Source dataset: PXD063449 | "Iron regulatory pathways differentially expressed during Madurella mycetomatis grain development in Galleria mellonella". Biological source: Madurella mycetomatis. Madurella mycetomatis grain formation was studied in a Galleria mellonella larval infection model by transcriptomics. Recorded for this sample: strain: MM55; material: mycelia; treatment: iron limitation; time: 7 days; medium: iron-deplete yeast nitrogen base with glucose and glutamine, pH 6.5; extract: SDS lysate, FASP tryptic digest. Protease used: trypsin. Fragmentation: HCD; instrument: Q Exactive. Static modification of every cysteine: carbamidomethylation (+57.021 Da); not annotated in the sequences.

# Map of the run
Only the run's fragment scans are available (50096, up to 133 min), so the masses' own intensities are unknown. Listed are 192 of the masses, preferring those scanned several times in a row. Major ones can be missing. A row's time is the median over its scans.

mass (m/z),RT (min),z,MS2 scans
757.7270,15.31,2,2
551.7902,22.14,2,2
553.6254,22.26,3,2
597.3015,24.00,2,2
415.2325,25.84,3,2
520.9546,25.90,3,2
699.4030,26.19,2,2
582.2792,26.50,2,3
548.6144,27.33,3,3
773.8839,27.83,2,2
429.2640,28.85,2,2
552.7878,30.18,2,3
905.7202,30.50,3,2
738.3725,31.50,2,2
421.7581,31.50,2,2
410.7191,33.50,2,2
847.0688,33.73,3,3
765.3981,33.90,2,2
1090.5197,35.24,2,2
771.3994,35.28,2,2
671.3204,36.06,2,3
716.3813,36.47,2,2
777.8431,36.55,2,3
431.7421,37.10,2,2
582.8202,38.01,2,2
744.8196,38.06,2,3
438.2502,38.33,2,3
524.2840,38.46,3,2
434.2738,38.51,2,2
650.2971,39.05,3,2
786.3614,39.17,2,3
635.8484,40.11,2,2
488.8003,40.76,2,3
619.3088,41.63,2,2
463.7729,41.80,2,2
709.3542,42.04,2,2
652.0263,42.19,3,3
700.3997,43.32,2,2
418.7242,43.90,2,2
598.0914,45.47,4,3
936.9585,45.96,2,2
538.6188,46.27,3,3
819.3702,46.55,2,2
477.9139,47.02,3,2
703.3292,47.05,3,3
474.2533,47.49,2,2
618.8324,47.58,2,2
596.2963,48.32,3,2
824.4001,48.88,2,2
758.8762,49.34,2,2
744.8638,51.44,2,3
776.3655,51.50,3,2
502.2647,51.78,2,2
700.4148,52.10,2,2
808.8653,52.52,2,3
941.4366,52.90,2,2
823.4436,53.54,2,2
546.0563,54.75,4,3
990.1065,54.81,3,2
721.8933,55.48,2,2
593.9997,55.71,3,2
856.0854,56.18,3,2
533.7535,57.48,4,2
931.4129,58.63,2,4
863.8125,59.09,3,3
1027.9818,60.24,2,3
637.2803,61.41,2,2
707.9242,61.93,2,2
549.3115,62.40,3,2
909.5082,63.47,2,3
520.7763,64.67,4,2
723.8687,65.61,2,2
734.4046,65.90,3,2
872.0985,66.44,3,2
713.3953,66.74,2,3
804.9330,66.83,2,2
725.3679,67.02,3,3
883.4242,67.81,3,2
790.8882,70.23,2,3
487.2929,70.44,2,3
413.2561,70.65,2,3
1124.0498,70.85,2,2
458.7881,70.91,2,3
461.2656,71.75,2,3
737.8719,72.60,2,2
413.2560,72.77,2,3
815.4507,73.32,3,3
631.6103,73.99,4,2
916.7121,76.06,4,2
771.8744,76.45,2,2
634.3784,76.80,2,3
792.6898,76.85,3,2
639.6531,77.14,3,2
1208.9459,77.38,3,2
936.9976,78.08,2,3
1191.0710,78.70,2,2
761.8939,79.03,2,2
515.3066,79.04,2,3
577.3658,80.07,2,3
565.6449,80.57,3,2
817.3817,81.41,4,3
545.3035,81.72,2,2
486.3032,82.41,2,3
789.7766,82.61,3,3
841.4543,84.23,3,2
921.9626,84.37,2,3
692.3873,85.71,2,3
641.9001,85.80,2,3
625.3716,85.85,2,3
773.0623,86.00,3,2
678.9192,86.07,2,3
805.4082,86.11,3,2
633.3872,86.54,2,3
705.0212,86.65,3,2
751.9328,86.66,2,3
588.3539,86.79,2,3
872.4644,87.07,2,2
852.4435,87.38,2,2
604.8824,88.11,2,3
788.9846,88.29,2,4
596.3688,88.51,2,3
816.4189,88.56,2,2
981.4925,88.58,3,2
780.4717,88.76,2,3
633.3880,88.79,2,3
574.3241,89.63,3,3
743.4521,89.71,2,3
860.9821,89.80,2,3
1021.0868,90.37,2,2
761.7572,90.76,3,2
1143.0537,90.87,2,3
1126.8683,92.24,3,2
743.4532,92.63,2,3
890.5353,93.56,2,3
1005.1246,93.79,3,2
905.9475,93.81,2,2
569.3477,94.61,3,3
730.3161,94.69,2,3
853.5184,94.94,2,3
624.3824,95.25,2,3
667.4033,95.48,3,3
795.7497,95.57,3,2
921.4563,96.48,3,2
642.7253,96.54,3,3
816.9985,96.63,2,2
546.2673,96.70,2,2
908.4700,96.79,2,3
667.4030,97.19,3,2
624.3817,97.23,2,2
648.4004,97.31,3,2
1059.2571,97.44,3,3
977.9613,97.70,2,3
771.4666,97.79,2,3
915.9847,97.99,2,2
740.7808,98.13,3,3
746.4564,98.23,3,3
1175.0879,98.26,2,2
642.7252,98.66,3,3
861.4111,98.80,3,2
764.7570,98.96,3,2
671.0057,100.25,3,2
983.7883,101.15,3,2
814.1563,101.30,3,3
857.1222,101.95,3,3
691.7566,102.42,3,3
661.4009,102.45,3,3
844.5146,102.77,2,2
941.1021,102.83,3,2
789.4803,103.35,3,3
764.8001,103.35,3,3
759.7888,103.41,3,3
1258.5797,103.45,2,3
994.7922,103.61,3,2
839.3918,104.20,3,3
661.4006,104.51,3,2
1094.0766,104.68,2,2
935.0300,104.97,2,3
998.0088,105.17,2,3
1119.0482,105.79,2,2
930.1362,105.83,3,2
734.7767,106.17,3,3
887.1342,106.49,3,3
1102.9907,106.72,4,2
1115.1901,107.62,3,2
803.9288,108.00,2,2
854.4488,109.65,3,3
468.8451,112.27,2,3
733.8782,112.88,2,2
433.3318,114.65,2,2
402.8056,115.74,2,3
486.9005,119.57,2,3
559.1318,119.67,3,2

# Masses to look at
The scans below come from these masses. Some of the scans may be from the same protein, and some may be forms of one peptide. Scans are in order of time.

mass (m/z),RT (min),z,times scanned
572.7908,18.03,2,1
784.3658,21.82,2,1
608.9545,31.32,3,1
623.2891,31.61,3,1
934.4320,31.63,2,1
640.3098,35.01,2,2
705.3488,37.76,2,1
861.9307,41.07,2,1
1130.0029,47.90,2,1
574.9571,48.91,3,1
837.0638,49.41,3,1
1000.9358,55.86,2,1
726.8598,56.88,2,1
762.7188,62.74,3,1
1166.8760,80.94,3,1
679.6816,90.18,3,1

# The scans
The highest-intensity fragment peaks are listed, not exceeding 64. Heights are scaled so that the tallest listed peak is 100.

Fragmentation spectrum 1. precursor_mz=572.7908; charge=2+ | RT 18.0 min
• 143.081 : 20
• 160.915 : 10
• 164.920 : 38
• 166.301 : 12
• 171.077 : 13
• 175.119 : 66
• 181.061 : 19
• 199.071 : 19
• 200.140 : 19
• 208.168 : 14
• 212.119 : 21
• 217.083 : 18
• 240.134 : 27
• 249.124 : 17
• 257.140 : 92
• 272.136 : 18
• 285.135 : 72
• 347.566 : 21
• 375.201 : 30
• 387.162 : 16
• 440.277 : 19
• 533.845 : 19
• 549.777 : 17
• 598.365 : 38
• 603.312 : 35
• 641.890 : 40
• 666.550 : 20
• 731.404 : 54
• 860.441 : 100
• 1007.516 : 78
Peptide matches:
1. HFEKVEAER (very strong, 99%)
Fragment annotation: {"860.441": "y7", "257.140": "a2", "1007.516": "y8", "285.135": "b2", "175.119": "y1", "731.404": "y6", "603.312": "y5", "375.201": "y3"}

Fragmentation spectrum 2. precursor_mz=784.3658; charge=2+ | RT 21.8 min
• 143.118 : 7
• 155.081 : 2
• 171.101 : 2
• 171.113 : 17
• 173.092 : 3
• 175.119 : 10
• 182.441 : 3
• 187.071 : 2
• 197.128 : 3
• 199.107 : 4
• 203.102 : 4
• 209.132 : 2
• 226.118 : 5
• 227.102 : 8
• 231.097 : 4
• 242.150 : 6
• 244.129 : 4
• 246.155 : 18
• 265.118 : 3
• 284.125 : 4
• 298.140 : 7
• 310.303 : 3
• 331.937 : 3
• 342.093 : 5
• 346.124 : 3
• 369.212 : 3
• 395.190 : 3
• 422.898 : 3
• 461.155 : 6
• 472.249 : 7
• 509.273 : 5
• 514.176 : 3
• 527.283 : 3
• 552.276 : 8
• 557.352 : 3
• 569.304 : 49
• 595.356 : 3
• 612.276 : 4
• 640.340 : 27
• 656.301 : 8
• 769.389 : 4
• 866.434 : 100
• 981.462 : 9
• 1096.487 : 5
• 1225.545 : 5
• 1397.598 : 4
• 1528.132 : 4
Peptide matches:
1. VAATEDDPEAPPEAR (very strong, 99%)
Fragment annotation: {"866.434": "y8", "569.304": "y5", "640.340": "y6", "246.155": "y2", "171.113": "b2", "175.119": "y1", "981.462": "y9", "552.276": "y5-NH3", "227.102": "internal PE", "143.118": "a2", "298.140": "internal PEA", "242.150": "b3", "461.155": "internal TEDD", "1225.545": "y11", "226.118": "internal AAT-H2O", "1096.487": "b11", "244.129": "internal AAT", "203.102": "internal TE-CO", "231.097": "internal TE", "1397.598": "y13", "199.107": "internal PE-CO", "769.389": "y7", "346.124": "internal TED", "173.092": "internal AT", "395.190": "internal PEAP", "155.081": "internal AT-H2O"}

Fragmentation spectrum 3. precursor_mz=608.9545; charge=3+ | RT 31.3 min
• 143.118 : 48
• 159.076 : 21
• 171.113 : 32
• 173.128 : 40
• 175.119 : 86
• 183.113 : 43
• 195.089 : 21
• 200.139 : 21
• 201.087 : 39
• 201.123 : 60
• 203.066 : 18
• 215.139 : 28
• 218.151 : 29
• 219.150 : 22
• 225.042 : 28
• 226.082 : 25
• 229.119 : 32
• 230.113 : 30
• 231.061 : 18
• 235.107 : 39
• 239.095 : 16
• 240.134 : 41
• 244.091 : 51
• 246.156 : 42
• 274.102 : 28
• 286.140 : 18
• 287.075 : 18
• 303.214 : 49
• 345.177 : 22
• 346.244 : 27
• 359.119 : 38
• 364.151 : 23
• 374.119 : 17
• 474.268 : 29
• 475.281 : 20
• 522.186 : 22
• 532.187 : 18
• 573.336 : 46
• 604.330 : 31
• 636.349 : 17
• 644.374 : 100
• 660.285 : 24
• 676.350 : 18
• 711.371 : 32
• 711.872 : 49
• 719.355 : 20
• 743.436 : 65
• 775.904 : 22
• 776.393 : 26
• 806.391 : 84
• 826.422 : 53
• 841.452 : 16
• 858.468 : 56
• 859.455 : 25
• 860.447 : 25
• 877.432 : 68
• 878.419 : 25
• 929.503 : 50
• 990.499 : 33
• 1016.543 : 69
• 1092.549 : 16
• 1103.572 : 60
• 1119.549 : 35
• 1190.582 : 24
Peptide matches:
1. LDDQYAELASDEEKAK (very strong, 99%)
Fragment annotation: {"806.391": "y7", "877.432": "y8", "201.123": "a2", "359.119": "internal DDQ", "1119.549": "y10", "990.499": "y9", "229.119": "b2", "604.330": "y5", "218.151": "y2", "274.102": "internal ASD", "346.244": "y3", "1190.582": "y11", "364.151": "internal YAE", "522.186": "internal DDQY", "200.139": "y2-H2O", "475.281": "y4", "719.355": "y6", "374.119": "internal DEE"}
Further peaks fit a co-eluting peptide: ISSADVAVVEAR, 2+, precursor 608.83. Ions: y1 175.119, y2 246.156, y4 474.268, y5 573.336, y6 644.374, y7 743.436, y8 858.468, y9 929.503, y11 1103.572

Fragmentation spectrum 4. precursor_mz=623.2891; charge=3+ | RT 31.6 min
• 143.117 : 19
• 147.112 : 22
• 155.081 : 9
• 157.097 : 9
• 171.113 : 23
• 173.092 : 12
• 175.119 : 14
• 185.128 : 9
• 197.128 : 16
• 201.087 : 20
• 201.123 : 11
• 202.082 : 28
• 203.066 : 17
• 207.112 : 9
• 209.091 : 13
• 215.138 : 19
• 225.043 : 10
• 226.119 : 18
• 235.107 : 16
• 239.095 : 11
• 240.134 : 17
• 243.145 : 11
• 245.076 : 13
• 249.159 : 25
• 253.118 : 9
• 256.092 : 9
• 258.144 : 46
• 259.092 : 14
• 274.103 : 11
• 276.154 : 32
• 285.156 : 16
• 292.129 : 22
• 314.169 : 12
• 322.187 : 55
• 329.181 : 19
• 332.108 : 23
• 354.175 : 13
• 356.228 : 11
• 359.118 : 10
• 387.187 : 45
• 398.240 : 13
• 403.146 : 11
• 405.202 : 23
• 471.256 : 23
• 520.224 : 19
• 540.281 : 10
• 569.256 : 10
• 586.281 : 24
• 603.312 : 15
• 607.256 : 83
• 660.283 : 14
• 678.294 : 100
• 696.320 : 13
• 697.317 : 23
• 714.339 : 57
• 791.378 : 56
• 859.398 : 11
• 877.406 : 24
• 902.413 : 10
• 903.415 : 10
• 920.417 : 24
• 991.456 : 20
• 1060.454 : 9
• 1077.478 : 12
Peptide matches:
1. NKLDDQYAELASDEEK (very strong, 99%)
Fragment annotation: {"678.294": "y6", "607.256": "y5", "714.339": "b6", "791.378": "y7", "258.144": "y2-H2O", "387.187": "y3-H2O", "276.154": "y2", "586.281": "b5", "920.417": "y8", "877.406": "b7", "471.256": "b4", "697.317": "b6-NH3", "405.202": "y3", "332.108": "internal SDE", "147.112": "y1", "292.129": "internal QY", "991.456": "y9", "201.087": "internal AE", "520.224": "y4", "226.119": "b2-NH3", "203.066": "internal SD", "235.107": "internal YA", "660.283": "y6-H2O", "259.092": "internal EE", "245.076": "internal DE", "314.169": "internal AEL", "1077.478": "b9", "173.092": "internal AE-CO", "859.398": "b7-H2O", "403.146": "internal ASDE", "243.145": "b2", "274.103": "internal ASD", "356.228": "b3", "903.415": "y8-H2O iso1", "569.256": "b5-NH3", "902.413": "y8-H2O", "359.118": "internal DDQ", "256.092": "internal ASD-H2O", "1060.454": "b9-NH3", "207.112": "internal YA-CO", "185.128": "internal LA"}

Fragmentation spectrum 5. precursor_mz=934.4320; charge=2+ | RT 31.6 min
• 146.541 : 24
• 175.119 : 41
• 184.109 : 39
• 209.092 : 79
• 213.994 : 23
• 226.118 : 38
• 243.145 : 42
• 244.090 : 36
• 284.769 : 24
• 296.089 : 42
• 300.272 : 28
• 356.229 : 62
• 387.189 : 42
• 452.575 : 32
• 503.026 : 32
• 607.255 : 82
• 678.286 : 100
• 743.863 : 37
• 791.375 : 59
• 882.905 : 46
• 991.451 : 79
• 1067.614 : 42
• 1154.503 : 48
Same neutral mass as scan 4, at another charge and at about the same time. Recurring here: that scan's b2, b3, y5, y6, y7 and y9.
Peptide matches:
1. NKLDDQYAELASDEEK (strong, 90%)
Fragment annotation: {"678.286": "y6", "607.255": "y5", "991.451": "y9", "356.229": "b3", "791.375": "y7", "1154.503": "y10", "387.189": "y3-H2O", "243.145": "b2", "226.118": "b2-NH3", "244.090": "internal DQ"}

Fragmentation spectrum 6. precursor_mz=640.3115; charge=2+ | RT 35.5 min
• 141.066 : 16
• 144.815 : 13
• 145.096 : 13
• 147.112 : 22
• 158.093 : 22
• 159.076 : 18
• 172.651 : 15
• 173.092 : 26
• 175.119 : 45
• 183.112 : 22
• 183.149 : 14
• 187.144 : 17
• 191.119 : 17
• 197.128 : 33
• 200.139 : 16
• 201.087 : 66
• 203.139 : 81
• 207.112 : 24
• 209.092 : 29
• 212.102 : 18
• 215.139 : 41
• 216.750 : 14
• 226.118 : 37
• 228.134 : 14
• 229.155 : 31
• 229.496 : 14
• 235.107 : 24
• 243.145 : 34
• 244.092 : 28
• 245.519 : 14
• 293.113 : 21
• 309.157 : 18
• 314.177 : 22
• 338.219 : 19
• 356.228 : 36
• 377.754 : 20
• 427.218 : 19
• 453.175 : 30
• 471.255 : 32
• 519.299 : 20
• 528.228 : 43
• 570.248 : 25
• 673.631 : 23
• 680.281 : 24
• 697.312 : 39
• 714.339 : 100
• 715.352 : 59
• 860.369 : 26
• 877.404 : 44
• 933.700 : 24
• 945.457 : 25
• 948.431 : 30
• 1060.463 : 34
Relative to scan 4, this peptide measures about 588.24 Da lighter. The peaks in common include that scan's b2, b3, b4, b6 and b7. Moved by the same mass: that scan's y7 to 203.139 (y2 here).
Peptide matches:
1. NKLDDQYAELA (very strong, 99%)
Fragment annotation: {"714.339": "b6", "203.139": "y2", "877.404": "b7", "697.312": "b6-NH3", "226.118": "b2-NH3", "356.228": "b3", "243.145": "b2", "1060.463": "b9-NH3", "471.255": "b4", "948.431": "b8", "860.369": "b7-NH3", "338.219": "b3-H2O"}

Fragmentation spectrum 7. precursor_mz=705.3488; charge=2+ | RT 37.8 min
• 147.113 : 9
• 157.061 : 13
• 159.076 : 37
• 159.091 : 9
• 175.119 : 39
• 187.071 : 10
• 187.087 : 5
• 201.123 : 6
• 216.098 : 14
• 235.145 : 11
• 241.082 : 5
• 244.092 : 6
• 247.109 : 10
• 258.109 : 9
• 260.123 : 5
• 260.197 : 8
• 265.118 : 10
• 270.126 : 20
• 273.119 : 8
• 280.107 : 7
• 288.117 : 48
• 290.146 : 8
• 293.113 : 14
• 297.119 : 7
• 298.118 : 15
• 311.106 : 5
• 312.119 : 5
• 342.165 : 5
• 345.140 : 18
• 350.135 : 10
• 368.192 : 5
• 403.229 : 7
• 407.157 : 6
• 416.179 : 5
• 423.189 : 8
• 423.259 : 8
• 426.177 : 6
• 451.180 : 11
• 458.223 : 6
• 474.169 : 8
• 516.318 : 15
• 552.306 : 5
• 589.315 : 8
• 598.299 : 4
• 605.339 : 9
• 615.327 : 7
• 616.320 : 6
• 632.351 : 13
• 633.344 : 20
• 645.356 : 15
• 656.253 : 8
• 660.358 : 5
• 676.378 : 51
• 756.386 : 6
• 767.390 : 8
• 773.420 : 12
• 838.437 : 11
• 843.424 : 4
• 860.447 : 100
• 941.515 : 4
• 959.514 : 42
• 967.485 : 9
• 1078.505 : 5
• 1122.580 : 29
Peptide matches:
1. TGEYVSQELIDR (very strong, 99%)
Fragment annotation: {"860.447": "y7", "288.117": "b3", "959.514": "y8", "175.119": "y1", "159.076": "b2", "1122.580": "y9", "345.140": "internal SQE", "516.318": "y4", "645.356": "y5", "293.113": "internal EY", "216.098": "internal SQ", "773.420": "y6", "451.180": "b4", "187.071": "internal GE", "265.118": "internal EY-CO", "350.135": "internal GEY", "258.109": "internal QE", "290.146": "y2", "273.119": "y2-NH3", "423.189": "a4", "403.229": "y3", "458.223": "internal SQEL", "756.386": "y6-NH3", "260.123": "a3", "843.424": "y7-NH3"}

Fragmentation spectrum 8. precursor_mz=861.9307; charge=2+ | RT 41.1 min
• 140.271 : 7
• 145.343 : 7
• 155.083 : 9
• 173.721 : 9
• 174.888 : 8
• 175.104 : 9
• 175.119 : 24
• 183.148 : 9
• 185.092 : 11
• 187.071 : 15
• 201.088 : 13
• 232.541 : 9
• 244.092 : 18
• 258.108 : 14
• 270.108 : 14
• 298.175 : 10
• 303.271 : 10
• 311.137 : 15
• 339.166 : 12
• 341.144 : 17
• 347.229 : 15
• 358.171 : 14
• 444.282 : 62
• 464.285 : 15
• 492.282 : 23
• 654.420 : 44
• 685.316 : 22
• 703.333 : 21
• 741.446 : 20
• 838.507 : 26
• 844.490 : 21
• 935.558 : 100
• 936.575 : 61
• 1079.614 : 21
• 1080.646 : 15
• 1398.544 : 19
Peptide matches:
1. AGEGAEEGSPPSPLPSLK (strong, 90%)
Fragment annotation: {"935.558": "y9", "444.282": "y4", "654.420": "y6", "838.507": "y8", "492.282": "internal PPSPL", "1079.614": "y11", "741.446": "y7", "244.092": "internal GEG", "347.229": "y3", "187.071": "internal GE", "258.108": "b3", "201.088": "internal AE", "339.166": "internal GSPP", "185.092": "internal SP", "298.175": "internal SPL"}

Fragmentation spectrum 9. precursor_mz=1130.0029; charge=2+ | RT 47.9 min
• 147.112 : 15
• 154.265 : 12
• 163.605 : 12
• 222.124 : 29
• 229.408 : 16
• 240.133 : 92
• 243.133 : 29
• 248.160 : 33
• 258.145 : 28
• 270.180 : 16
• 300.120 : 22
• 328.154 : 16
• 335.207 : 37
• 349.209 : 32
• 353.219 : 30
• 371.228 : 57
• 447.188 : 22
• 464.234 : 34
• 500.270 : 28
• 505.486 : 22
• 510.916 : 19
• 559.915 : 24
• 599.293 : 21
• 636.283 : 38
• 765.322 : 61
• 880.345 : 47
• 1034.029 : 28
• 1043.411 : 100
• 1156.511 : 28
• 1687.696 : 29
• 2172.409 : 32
Peptide matches:
1. EKLEATEDWLYDEGDDTTK as its M+1 isotope (very strong, 99%)
Fragment annotation: {"1043.411": "y9", "240.133": "b2-H2O", "765.322": "y7", "371.228": "b3", "880.345": "y8", "636.283": "y6", "464.234": "y4", "248.160": "y2", "349.209": "y3", "353.219": "b3-H2O", "243.133": "internal LE", "1687.696": "y14", "500.270": "b4", "258.145": "b2", "599.293": "b10-H2O++", "147.112": "y1"}

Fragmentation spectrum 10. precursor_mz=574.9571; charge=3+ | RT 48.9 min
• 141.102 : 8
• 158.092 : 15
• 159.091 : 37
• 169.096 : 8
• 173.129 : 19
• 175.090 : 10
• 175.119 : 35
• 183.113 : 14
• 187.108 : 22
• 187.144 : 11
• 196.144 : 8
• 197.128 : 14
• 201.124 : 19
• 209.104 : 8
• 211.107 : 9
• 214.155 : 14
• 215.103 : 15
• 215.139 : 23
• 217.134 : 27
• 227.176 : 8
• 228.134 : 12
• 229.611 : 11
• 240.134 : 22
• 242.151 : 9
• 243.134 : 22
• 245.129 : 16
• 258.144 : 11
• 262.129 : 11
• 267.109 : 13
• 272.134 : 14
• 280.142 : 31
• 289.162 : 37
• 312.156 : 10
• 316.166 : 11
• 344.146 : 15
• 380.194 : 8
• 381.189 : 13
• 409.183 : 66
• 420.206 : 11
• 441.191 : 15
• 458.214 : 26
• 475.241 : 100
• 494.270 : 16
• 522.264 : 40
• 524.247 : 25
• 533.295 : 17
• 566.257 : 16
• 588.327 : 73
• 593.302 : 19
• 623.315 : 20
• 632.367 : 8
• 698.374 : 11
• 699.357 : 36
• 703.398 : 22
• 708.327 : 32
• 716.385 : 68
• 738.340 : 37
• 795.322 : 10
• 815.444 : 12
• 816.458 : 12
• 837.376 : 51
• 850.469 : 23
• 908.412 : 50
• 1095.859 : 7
Peptide matches:
1. AAHEIADEAVQIWGGR (very strong, 99%)
Fragment annotation: {"475.241": "y4", "588.327": "y5", "716.385": "y6", "409.183": "b4", "837.376": "b8", "908.412": "b9", "522.264": "b5", "159.091": "immonium W", "289.162": "y3", "699.357": "y6-NH3", "175.119": "y1", "708.327": "b7", "280.142": "b3", "458.214": "y4-NH3", "215.139": "internal EI-CO", "243.134": "internal EI", "593.302": "b6", "494.270": "a5", "158.092": "y1-NH3", "214.155": "internal QI-CO", "272.134": "y3-NH3", "267.109": "internal HE", "381.189": "a4", "228.134": "internal VQ", "229.611": "y4-NH3++", "262.129": "b3-H2O", "242.151": "internal QI", "380.194": "internal HEI", "209.104": "internal AH"}

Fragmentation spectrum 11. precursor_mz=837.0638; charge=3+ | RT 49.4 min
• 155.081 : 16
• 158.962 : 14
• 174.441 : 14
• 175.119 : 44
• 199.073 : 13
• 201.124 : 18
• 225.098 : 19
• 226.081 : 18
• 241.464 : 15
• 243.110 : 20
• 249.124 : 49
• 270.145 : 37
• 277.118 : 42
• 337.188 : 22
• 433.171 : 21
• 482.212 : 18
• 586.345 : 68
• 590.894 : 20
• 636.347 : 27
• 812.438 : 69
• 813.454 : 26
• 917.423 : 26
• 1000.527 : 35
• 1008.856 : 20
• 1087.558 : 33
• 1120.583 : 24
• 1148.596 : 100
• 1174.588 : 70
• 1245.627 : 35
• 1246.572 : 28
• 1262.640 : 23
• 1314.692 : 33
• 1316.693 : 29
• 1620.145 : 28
Peptide matches:
1. FESSILGSEADQASSSTPEPWKR (strong, 90%)
Fragment annotation: {"1174.588": "y10", "812.438": "y6", "586.345": "y4", "249.124": "a2", "175.119": "y1", "277.118": "b2", "1245.627": "y11", "1000.527": "y8", "1087.558": "y9", "1246.572": "b12-H2O", "433.171": "b4-H2O", "201.124": "internal SI"}

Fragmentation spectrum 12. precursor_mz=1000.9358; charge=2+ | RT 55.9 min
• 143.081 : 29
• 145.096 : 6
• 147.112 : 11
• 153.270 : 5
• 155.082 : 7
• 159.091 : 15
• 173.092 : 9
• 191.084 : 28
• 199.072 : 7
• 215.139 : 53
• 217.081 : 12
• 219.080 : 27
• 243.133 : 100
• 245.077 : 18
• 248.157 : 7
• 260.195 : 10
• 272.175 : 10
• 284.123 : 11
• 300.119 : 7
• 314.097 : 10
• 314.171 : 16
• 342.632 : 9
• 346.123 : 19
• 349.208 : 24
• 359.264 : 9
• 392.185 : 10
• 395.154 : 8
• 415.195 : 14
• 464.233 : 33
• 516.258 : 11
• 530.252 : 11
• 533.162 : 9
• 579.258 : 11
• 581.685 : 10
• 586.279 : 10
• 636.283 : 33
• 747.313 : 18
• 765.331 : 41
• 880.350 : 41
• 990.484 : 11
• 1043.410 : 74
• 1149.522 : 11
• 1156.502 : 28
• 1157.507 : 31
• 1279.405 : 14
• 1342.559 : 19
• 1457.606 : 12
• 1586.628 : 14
Peptide matches:
1. LEATEDWLYDEGDDTTK (very strong, 99%)
Fragment annotation: {"243.133": "b2", "1043.410": "y9", "215.139": "a2", "765.331": "y7", "880.350": "y8", "464.233": "y4", "636.283": "y6", "1157.507": "y10 iso1", "1156.502": "y10", "349.208": "y3", "346.123": "internal TED", "1342.559": "y11", "245.077": "internal ED", "747.313": "y7-H2O", "314.171": "b3", "159.091": "immonium W", "1586.628": "y13", "415.195": "internal DWL", "217.081": "internal DT", "1457.606": "y12", "579.258": "y5", "147.112": "y1", "173.092": "internal AT", "248.157": "y2", "199.072": "internal DT-H2O", "155.082": "internal AT-H2O", "145.096": "internal AT-CO"}

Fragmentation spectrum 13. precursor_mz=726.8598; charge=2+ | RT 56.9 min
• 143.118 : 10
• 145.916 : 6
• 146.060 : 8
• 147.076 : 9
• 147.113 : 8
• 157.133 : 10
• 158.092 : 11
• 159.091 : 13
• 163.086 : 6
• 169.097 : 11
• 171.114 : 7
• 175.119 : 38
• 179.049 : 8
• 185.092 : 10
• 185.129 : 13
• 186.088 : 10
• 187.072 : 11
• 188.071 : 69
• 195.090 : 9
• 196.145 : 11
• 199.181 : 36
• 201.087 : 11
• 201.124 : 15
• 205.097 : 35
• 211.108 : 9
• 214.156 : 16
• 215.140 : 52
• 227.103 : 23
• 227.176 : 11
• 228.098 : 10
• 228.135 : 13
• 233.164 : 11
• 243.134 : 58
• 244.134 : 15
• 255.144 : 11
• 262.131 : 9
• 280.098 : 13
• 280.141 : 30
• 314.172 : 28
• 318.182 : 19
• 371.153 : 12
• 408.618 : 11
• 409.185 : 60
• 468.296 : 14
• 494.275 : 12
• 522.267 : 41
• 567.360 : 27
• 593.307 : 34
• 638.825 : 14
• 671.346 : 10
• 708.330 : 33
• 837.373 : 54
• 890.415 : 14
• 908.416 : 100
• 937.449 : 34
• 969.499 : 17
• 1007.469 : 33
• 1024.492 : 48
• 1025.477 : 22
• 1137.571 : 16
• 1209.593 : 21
Against scan 10, the neutral mass is about 270.14 Da lighter. Recurring here: scan 10's b3, b4, b5, b6, b7, b8 and b9. Moved by the same mass: that scan's y4 to 205.097 (y1 here), y5 to 318.182 (y2 here).
Peptide matches:
1. AAHEIADEAVQIW (very strong, 99%)
Fragment annotation: {"908.416": "b9", "409.185": "b4", "837.373": "b8", "522.267": "b5", "205.097": "y1", "593.307": "b6", "708.330": "b7", "280.141": "b3", "314.172": "internal EIA", "318.182": "y2", "159.091": "immonium W", "494.275": "a5", "262.131": "b3-H2O"}

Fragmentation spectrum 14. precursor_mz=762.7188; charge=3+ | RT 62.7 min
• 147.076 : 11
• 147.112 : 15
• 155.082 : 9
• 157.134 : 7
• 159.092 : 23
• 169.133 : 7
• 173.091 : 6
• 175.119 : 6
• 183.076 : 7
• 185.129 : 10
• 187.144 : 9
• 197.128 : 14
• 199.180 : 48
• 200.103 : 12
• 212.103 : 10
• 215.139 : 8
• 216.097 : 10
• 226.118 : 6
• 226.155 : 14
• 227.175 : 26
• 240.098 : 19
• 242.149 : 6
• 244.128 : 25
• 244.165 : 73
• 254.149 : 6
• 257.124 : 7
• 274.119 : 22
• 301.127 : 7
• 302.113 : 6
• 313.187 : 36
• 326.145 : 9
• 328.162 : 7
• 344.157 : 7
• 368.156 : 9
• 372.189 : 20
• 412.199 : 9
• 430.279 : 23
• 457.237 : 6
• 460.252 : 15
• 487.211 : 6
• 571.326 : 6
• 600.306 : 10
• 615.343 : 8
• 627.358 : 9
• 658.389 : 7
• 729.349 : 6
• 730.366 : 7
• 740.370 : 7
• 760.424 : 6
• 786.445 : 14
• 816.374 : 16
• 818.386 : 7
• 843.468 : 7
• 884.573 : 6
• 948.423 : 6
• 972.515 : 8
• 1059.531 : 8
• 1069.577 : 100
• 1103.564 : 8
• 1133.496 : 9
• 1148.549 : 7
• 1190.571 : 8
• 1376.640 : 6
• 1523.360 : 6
Peptide matches:
1. LLAQQQLDWMSELDKQDPK (very strong, 99%)
Fragment annotation: {"244.165": "y2", "199.180": "a2", "313.187": "internal LAQ", "227.175": "b2", "244.128": "y4++", "159.092": "immonium W", "372.189": "internal DKQ", "147.112": "y1", "226.155": "y2-H2O", "1059.531": "y9", "1190.571": "y10", "615.343": "y5", "730.366": "y6", "328.162": "internal AQQ", "1376.640": "y11", "487.211": "internal DKQD"}

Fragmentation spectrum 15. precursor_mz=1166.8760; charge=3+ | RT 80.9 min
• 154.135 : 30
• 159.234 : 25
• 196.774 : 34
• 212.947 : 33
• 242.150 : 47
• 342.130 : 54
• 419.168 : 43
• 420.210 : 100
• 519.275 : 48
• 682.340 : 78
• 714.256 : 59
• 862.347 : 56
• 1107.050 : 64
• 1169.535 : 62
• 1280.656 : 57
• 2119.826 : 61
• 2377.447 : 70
Peptide matches:
1. LQGPFEFDLNPEDEQDDEVELKDIYVSGEK as its M+1 isotope (weak, 55%)
2. something unlisted (weak, 45%)
Fragment annotation: {"420.210": "y4", "682.340": "y6", "714.256": "internal PEDEQD", "1280.656": "y11", "342.130": "internal PED", "519.275": "y5", "242.150": "b2"}

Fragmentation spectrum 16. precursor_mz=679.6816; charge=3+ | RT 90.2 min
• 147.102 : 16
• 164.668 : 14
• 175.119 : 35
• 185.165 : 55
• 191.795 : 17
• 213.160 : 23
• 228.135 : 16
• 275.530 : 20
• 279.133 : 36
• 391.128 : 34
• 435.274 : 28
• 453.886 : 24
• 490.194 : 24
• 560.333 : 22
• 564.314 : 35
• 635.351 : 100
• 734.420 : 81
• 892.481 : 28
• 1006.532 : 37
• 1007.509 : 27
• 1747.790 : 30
Peptide matches:
1. VICTEVSELNSAVAELFR (strong, 90%)
Fragment annotation: {"635.351": "y5", "734.420": "y6", "185.165": "a2", "1006.532": "y9", "175.119": "y1", "564.314": "y4", "391.128": "internal CTE", "892.481": "y8", "435.274": "y3", "490.194": "internal CTEV", "213.160": "b2", "228.135": "internal LN"}

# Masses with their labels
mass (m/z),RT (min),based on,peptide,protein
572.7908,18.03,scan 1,HFEKVEAER,Heat shock protein hsp88 (A0A175WGF5)
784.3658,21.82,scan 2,VAATEDDPEAPPEAR,Nucleoporin NUP82 (A0A175VPS7)
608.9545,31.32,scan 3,LDDQYAELASDEEKAK,Heat shock protein hsp88 (A0A175WGF5)
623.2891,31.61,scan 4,NKLDDQYAELASDEEK,Heat shock protein hsp88 (A0A175WGF5)
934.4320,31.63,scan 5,NKLDDQYAELASDEEK,Heat shock protein hsp88 (A0A175WGF5)
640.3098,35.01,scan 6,NKLDDQYAELA,Heat shock protein hsp88 (A0A175WGF5)
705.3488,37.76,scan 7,TGEYVSQELIDR,Putative acyl-CoA dehydrogenase 6 (A0A175WH49)
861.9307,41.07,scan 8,AGEGAEEGSPPSPLPSLK,Nucleoporin NUP82 (A0A175VPS7)
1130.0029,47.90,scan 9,EKLEATEDWLYDEGDDTTK as its M+1 isotope,Heat shock protein hsp88 (A0A175WGF5)
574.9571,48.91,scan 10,AAHEIADEAVQIWGGR,Putative acyl-CoA dehydrogenase 6 (A0A175WH49)
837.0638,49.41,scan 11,FESSILGSEADQASSSTPEPWKR,Nucleoporin NUP82 (A0A175VPS7)
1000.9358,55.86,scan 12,LEATEDWLYDEGDDTTK,Heat shock protein hsp88 (A0A175WGF5)
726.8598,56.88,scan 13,AAHEIADEAVQIW,Putative acyl-CoA dehydrogenase 6 (A0A175WH49)
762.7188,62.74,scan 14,LLAQQQLDWMSELDKQDPK,Nucleoporin NUP82 (A0A175VPS7)
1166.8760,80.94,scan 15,LQGPFEFDLNPEDEQDDEVELKDIYVSGEK as its M+1 isotope (uncertain),"Nucleoporin NUP82 (A0A175VPS7), if the peptide is right"
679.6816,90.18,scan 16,VICTEVSELNSAVAELFR,Nucleoporin NUP82 (A0A175VPS7)

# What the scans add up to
- Scans 1, 3, 4, 5, 6, 9 and 12: 6 peptides of Heat shock protein hsp88 (MMYC01_200975, A0A175WGF5). These scans cover residues 662-679, 682-700 and 721-729 of its 785 residues.
- Scans 2, 8, 11, 14 and 16: 5 peptides of Nucleoporin NUP82 (MMYC01_209799, A0A175VPS7). These scans cover residues 317-350, 680-697, 787-809 and 830-847 of its 884 residues. Scan 15 may belong here too.
- Scans 7, 10 and 13: 3 peptides of Putative acyl-CoA dehydrogenase 6 (MMYC01_200304, A0A175WH49). These scans cover residues 145-156 and 453-468 of its 516 residues.